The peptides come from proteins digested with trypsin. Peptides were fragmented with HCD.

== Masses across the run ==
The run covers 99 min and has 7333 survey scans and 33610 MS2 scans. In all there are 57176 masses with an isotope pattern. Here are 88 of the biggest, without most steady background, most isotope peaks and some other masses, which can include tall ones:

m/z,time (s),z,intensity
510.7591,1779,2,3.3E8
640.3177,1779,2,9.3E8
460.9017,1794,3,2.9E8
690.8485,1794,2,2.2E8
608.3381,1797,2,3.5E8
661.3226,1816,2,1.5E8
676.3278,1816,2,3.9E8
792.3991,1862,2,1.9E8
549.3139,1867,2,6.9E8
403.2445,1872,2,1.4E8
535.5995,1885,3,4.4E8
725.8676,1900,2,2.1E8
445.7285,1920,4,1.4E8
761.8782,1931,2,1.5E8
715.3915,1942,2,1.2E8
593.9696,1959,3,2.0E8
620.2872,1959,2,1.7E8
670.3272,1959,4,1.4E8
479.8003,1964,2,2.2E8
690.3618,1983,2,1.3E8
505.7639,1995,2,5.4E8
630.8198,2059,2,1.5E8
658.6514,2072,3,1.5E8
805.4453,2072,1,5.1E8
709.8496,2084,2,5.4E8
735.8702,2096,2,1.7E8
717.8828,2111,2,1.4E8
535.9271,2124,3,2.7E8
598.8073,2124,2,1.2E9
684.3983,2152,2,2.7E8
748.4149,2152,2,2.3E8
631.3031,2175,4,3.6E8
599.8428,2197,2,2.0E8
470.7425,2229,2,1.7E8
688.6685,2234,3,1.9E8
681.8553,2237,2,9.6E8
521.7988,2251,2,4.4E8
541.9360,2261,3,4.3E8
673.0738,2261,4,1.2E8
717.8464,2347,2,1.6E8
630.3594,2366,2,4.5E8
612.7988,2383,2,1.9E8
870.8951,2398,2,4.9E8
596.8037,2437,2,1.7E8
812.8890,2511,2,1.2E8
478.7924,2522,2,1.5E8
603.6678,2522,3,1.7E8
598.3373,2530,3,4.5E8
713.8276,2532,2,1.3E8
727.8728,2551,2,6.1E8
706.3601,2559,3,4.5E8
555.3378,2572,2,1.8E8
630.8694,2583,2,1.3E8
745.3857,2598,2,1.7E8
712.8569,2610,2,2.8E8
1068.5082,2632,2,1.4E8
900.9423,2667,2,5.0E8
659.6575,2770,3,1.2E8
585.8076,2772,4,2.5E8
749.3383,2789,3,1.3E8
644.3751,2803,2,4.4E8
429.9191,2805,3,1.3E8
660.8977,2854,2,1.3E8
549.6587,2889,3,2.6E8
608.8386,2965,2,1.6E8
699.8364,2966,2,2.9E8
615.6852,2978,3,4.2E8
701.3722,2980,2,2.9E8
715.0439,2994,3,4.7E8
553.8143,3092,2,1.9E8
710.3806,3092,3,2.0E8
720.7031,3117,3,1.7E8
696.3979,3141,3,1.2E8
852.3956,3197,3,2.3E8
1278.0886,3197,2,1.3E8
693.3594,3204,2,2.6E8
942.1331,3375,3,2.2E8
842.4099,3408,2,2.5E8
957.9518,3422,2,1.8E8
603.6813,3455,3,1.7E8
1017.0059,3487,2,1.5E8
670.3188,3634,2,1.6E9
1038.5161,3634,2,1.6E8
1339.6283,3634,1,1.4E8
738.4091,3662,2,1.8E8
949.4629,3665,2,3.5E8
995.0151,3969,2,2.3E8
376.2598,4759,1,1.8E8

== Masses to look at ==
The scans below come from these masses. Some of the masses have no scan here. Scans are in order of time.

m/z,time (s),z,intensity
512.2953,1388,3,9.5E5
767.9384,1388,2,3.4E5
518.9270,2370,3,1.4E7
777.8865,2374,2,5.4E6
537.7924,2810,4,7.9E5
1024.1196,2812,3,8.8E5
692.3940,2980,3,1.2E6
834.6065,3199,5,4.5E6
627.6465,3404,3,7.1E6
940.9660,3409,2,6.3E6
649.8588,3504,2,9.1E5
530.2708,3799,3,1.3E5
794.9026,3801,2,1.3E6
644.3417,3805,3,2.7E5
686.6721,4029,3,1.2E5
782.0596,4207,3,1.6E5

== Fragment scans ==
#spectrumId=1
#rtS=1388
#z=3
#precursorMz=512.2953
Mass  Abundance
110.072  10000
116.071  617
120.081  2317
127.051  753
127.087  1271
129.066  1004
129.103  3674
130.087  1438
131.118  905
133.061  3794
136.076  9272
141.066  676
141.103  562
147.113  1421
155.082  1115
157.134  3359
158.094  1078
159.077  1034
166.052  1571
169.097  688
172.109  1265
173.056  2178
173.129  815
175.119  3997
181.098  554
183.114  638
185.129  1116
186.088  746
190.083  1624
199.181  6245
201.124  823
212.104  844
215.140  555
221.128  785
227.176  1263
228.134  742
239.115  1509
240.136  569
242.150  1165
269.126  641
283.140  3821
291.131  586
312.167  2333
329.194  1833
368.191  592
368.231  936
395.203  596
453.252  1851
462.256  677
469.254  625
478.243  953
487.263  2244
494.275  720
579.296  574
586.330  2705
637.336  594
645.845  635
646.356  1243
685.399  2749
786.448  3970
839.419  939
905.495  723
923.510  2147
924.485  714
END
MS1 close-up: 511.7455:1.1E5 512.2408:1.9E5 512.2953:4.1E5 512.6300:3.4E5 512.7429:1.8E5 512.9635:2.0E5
Assignment: ILQTGVHTVVGTPGR, probability 0.99
Ions assigned: 110.072 = imm. H, 127.087 = internal-PG-CO, 141.066 = internal-TG-H2O, 155.082 = internal-PG, 158.094 = y1-NH3, 159.077 = internal-TG, 173.129 = internal-TV-CO, 175.119 = y1, 183.114 = internal-TV-H2O, 199.181 = a2, 201.124 = internal-TV, 227.176 = b2, 239.115 = internal-HT, 242.150 = internal-LQ, 312.167 = y3-NH3, 329.194 = y3, 395.203 = internal-TGVH, 453.252 = y9-H2O^2, 462.256 = y9^2, 469.254 = y5-H2O, 487.263 = y5, 586.330 = y6, 645.845 = y13-H2O^2, 685.399 = y7, 786.448 = y8, 905.495 = y9-H2O, 923.510 = y9

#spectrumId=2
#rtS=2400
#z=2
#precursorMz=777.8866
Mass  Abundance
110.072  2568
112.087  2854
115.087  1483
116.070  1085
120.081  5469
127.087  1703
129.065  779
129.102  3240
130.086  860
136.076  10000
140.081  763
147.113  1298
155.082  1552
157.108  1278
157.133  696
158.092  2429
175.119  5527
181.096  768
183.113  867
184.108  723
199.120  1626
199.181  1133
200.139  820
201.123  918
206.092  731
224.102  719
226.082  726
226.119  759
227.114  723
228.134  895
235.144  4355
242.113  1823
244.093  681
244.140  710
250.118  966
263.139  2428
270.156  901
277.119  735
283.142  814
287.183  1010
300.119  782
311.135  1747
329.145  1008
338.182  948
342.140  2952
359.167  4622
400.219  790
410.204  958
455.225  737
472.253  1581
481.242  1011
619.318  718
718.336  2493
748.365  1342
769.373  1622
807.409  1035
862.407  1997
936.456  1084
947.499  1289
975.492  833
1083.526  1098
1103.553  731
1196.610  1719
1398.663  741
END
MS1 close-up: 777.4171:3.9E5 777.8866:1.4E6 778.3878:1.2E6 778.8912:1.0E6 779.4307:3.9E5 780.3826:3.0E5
Assignment: RSDLFENLQNYR, probability 0.99
Ions assigned: 112.087 = imm. R-NH3, 120.081 = imm. F, 136.076 = imm. Y, 157.108 = y1-H2O, 158.092 = y1-NH3, 175.119 = y1, 200.139 = internal-NL-CO, 226.082 = internal-EN-H2O, 227.114 = b2-NH3, 228.134 = internal-NL, 244.093 = internal-EN, 244.140 = b2, 277.119 = internal-FE, 338.182 = y2, 342.140 = b3-NH3, 359.167 = b3, 455.225 = b4-NH3, 472.253 = b4, 619.318 = b5, 748.365 = b6, 769.373 = prec-NH3^2, 807.409 = y6, 862.407 = b7, 936.456 = y7, 947.499 = a8, 975.492 = b8, 1083.526 = y8, 1103.553 = b9, 1196.610 = y9, 1398.663 = y11

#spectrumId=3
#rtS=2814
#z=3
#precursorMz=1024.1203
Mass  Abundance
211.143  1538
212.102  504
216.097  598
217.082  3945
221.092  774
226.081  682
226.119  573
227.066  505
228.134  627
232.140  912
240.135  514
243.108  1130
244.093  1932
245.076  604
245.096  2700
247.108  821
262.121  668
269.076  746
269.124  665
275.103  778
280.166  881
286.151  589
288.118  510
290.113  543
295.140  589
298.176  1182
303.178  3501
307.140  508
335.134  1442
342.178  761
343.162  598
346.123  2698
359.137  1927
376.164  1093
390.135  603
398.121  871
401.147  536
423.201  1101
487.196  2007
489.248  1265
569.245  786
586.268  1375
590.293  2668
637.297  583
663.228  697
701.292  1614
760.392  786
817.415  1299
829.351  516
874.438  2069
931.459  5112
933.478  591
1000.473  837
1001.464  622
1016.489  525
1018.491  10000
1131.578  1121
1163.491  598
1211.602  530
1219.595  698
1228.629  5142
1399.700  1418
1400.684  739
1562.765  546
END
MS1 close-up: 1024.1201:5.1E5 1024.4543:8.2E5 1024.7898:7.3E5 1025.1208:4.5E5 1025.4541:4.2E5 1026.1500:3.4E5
Assignment: TDEYGNPM[Oxidation]NQVDQYGNPISGGGGLTGEAGR, probability 0.99
Ions assigned: 211.143 = internal-PI, 212.102 = internal-NP, 216.097 = internal-DQ-CO, 217.082 = b2, 221.092 = internal-YG, 227.066 = internal-DE-H2O, 228.134 = internal-QV, 232.140 = y2, 243.108 = internal-NQ, 244.093 = internal-DQ, 245.076 = internal-DE, 245.096 = internal-PM[Oxidation], 269.124 = internal-GNP, 280.166 = internal-PIS-H2O, 286.151 = y3-NH3, 288.118 = internal-TGE, 298.176 = internal-PIS, 303.178 = y3, 335.134 = internal-YGN, 342.178 = internal-NQV, 343.162 = internal-QVD, 346.123 = b3, 359.137 = internal-NPM[Oxidation], 487.196 = internal-PM[Oxidation]NQ, 489.248 = y5, 586.268 = internal-PM[Oxidation]NQV, 590.293 = y6, 663.228 = b6-NH3, 701.292 = internal-PM[Oxidation]NQVD, 760.392 = y8, 817.415 = y9, 874.438 = y10, 931.459 = y11, 1000.473 = y12-H2O, 1001.464 = y12-NH3, 1018.491 = y12, 1131.578 = y13, 1211.602 = y14-NH3, 1228.629 = y14, 1399.700 = y16, 1562.765 = y17

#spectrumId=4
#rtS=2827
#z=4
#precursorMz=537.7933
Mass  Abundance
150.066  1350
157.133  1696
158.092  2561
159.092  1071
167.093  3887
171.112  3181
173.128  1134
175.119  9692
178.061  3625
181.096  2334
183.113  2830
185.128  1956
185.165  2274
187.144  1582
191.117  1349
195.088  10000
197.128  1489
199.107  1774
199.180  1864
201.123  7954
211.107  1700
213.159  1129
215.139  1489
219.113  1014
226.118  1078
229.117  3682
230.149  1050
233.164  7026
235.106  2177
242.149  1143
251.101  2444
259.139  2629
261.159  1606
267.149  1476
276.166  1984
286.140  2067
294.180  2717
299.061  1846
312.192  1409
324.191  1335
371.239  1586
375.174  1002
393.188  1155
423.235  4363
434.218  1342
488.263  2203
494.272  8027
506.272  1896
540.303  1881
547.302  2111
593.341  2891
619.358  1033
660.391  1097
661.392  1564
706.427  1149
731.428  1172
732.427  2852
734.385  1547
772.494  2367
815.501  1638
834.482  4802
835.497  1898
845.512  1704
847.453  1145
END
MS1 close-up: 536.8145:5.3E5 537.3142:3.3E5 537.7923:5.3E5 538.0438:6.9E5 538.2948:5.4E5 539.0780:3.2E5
Assignment: GHPTLIDYTSTKGAIVAFTR, probability 0.99
Ions assigned: 158.092 = y1-NH3, 167.093 = a2, 175.119 = y1, 195.088 = b2, 242.149 = internal-GAI, 259.139 = y2-NH3, 276.166 = y2, 294.180 = internal-PTL-H2O, 312.192 = internal-PTL, 375.174 = b4-H2O, 393.188 = b4, 423.235 = y3, 488.263 = b5-H2O, 494.272 = y4, 506.272 = b5, 540.303 = internal-PTLID, 593.341 = y5, 619.358 = b6, 706.427 = y6, 734.385 = b7, 834.482 = y8

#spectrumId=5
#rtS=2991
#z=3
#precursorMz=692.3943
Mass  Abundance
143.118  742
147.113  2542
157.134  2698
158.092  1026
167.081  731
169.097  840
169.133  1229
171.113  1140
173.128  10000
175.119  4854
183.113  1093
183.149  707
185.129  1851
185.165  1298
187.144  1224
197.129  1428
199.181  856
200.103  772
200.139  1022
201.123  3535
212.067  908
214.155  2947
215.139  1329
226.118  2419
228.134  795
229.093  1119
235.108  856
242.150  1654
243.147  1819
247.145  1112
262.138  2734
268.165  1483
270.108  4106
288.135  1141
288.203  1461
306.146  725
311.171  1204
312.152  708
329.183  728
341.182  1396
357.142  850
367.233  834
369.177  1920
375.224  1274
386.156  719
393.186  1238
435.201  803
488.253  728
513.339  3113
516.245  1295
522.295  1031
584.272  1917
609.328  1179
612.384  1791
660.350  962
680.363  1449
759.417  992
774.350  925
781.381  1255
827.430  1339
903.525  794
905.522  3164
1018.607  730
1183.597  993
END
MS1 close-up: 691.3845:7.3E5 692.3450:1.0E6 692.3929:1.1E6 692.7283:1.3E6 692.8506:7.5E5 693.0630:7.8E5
Assignment: AK[Carbamyl]LSPGDVFVIPASHPVAVK, probability 0.40
Ions assigned: 147.113 = y1, 226.118 = b2-NH3, 243.147 = b2, 513.339 = y5, 905.522 = y9, 1018.607 = y10

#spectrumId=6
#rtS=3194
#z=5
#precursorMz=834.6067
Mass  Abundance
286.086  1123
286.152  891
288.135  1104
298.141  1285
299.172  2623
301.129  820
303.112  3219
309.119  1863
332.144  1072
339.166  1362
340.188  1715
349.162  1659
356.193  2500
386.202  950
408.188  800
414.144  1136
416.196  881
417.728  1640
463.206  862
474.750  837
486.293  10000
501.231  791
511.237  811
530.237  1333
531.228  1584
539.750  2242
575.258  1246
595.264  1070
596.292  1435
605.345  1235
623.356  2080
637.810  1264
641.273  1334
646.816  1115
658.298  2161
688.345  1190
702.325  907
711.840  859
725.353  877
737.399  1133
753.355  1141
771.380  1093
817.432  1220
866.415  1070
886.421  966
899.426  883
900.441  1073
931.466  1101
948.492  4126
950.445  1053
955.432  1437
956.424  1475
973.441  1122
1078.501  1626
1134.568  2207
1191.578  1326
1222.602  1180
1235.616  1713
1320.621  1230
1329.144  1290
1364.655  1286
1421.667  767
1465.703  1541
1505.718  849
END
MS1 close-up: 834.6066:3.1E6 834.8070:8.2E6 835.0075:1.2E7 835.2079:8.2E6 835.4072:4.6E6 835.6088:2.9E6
Assignment: LNQC[Propionamide]QLDSINALEPDHRVESEAGLTETWNPNHPELK, probability 0.40
Ions assigned: 288.135 = internal-TW, 299.172 = internal-INA, 301.129 = internal-WN, 303.112 = internal-QC[Propionamide], 332.144 = internal-TET, 339.166 = b3-NH3, 340.188 = internal-LEP, 349.162 = internal-PNH, 356.193 = b3, 386.202 = internal-SINA, 416.196 = internal-C[Propionamide]QL, 417.728 = y7^2, 463.206 = internal-NPNH, 474.750 = y8^2, 486.293 = y4, 530.237 = b4, 575.258 = internal-PNHPE, 605.345 = y5-H2O, 623.356 = y5, 641.273 = b5-NH3, 658.298 = b5, 688.345 = internal-PNHPEL, 737.399 = y6, 771.380 = b6, 931.466 = y8-NH3, 948.492 = y8, 955.432 = b8-H2O, 956.424 = b8-NH3, 973.441 = b8, 1134.568 = y9, 1222.602 = y21^2, 1235.616 = y10, 1364.655 = y11, 1465.703 = y12

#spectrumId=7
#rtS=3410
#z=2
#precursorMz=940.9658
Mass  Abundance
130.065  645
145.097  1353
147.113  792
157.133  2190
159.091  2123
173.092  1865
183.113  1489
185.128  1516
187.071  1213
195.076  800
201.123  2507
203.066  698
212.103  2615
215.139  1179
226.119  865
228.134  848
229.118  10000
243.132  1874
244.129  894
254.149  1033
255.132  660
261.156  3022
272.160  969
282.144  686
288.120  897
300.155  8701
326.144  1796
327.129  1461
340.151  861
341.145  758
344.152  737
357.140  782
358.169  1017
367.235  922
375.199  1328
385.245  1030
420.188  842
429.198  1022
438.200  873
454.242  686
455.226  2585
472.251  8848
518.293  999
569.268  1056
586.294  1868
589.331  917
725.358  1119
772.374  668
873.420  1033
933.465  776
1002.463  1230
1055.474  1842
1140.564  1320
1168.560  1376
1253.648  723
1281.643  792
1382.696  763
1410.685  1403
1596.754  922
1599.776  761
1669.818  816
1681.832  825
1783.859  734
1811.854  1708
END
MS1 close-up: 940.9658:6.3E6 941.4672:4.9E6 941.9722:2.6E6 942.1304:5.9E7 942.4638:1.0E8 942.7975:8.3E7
Assignment: TADSLAEFINTEAGTNVK, probability 0.85
Ions assigned: 145.097 = a2, 147.113 = y1, 173.092 = b2, 288.120 = b3, 357.140 = b4-H2O, 518.293 = y5, 589.331 = y6, 933.465 = y9

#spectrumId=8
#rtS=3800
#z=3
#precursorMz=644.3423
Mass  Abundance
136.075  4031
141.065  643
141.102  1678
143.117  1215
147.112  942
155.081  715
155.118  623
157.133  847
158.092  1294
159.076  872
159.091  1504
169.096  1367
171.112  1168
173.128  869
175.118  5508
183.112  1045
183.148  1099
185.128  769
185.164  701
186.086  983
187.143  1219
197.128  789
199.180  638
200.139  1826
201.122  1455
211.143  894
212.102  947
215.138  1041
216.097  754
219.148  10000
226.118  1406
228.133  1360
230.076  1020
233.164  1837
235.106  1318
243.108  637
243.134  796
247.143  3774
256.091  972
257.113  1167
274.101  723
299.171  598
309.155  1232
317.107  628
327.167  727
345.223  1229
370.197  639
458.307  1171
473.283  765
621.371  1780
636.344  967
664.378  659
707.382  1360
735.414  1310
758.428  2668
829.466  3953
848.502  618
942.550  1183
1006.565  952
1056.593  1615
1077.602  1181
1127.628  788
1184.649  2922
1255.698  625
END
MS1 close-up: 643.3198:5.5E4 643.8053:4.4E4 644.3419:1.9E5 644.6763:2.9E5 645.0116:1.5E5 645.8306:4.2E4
Assignment: VFLGGDSAGANIAHYLGIR, probability 0.99
Ions assigned: 136.075 = imm. Y, 141.065 = internal-SA-H2O, 143.117 = internal-LG-CO, 157.133 = internal-IA-CO, 158.092 = y1-NH3, 159.076 = internal-SA, 171.112 = internal-LG, 175.118 = y1, 185.128 = internal-IA, 186.086 = internal-AN, 200.139 = internal-NI-CO, 216.097 = internal-SAG, 219.148 = a2, 228.133 = internal-NI, 230.076 = internal-GGD, 243.108 = internal-GAN, 247.143 = b2, 256.091 = internal-DSA-H2O, 274.101 = internal-DSA, 299.171 = internal-ANI, 317.107 = internal-GGDS, 345.223 = y3, 458.307 = y4, 621.371 = y5, 758.428 = y6, 829.466 = y7, 942.550 = y8, 1056.593 = y9, 1127.628 = y10, 1184.649 = y11

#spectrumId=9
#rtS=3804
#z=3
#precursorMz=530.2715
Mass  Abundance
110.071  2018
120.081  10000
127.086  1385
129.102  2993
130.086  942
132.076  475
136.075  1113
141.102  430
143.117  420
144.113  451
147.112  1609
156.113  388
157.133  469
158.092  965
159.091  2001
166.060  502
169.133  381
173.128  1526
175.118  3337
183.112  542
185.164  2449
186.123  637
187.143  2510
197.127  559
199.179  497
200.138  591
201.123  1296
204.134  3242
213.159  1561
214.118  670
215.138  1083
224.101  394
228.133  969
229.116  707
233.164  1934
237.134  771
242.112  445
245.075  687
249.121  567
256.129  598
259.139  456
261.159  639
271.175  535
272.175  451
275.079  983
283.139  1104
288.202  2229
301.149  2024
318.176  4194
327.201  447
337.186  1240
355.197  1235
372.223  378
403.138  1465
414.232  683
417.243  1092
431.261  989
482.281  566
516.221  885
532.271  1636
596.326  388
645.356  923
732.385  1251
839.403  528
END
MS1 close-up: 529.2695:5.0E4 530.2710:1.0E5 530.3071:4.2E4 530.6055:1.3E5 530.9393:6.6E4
Assignment: NC[Carbamidomethyl]QLLDLSLDELR, probability 0.99
Ions assigned: 158.092 = y1-NH3, 175.118 = y1, 271.175 = y2-NH3, 275.079 = b2, 288.202 = y2, 403.138 = b3, 414.232 = y7-H2O^2, 417.243 = y3, 516.221 = b4, 532.271 = y4, 645.356 = y5, 732.385 = y6, 839.403 = b7-H2O

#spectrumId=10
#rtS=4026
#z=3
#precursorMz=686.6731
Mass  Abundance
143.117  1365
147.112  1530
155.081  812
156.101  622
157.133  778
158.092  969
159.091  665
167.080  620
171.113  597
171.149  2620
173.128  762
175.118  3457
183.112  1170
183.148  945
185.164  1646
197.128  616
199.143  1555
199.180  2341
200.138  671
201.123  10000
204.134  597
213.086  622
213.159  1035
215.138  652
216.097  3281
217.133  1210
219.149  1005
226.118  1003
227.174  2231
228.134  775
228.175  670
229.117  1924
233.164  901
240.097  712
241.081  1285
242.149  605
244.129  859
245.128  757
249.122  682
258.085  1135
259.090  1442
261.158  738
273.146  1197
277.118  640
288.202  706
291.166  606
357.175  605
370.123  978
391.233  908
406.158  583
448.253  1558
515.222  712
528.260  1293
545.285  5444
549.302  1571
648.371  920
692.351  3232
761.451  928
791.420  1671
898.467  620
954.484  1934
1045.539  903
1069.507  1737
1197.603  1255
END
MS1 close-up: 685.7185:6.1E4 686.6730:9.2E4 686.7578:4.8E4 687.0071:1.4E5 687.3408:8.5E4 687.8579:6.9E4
Assignment: DLQEEFVKDYVFPC[Carbamidomethyl]LR, probability 0.99
Ions assigned: 158.092 = y1-NH3, 175.118 = y1, 201.123 = a2, 217.133 = internal-FP-CO, 229.117 = b2, 241.081 = internal-EE-H2O, 242.149 = internal-LQ, 244.129 = internal-KD, 245.128 = internal-FP, 249.122 = internal-EF-CO, 259.090 = internal-EE, 273.146 = y4^2, 277.118 = internal-EF, 288.202 = y2, 357.175 = b3, 406.158 = internal-EEF, 528.260 = y4-NH3, 545.285 = y4, 692.351 = y5, 791.420 = y6, 954.484 = y7, 1069.507 = y8, 1197.603 = y9

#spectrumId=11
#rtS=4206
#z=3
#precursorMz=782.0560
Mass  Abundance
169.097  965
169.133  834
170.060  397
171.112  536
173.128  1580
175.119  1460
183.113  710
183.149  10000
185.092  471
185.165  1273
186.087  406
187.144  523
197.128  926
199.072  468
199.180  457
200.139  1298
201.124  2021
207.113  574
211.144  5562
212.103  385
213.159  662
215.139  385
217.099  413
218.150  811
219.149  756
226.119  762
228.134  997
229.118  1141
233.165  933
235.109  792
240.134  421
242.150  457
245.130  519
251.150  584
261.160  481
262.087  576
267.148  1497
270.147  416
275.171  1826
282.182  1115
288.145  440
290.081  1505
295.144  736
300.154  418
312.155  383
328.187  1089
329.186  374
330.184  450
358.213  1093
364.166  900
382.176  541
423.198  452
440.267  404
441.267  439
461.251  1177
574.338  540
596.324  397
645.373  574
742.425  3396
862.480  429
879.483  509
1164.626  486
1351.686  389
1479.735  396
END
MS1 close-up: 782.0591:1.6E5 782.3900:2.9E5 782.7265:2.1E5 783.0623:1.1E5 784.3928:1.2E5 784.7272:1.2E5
Assignment: PIFFSLC[Carbamidomethyl]EWGDLHPALWGAK, probability 0.99
Ions assigned: 169.097 = internal-PA, 183.149 = a2, 200.139 = y2-H2O, 201.124 = y2-NH3, 207.113 = internal-FS-CO, 211.144 = b2, 217.099 = internal-FS-H2O, 218.150 = y2, 229.118 = internal-DL, 233.165 = internal-IF-CO, 235.109 = internal-FS, 251.150 = internal-LH, 261.160 = internal-IF, 262.087 = internal-C[Carbamidomethyl]E-CO, 267.148 = internal-FF-CO, 275.171 = y3, 282.182 = internal-PAL, 290.081 = internal-C[Carbamidomethyl]E, 295.144 = internal-FF, 358.213 = b3, 364.166 = internal-FFS-H2O, 382.176 = internal-FFS, 423.198 = internal-GDLH, 461.251 = y4, 574.338 = y5, 596.324 = internal-PALWGA, 645.373 = y6, 742.425 = y7, 879.483 = y8, 1164.626 = y11, 1479.735 = y13

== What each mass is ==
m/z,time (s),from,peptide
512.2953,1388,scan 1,ILQTGVHTVVGTPGR
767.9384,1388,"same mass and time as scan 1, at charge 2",ILQTGVHTVVGTPGR
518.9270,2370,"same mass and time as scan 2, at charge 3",RSDLFENLQNYR
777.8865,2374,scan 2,RSDLFENLQNYR
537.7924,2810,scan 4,GHPTLIDYTSTKGAIVAFTR
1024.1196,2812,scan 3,TDEYGNPM[Oxidation]NQVDQYGNPISGGGGLTGEAGR
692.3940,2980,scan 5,AK[Carbamyl]LSPGDVFVIPASHPVAVK (only a guess)
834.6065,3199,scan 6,LNQC[Propionamide]QLDSINALEPDHRVESEAGLTETWNPNHPELK (only a guess)
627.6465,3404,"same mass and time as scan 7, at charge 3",TADSLAEFINTEAGTNVK
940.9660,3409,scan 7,TADSLAEFINTEAGTNVK
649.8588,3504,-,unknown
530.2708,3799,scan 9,NC[Carbamidomethyl]QLLDLSLDELR
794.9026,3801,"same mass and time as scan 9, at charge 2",NC[Carbamidomethyl]QLLDLSLDELR
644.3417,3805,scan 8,VFLGGDSAGANIAHYLGIR
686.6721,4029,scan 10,DLQEEFVKDYVFPC[Carbamidomethyl]LR
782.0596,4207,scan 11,PIFFSLC[Carbamidomethyl]EWGDLHPALWGAK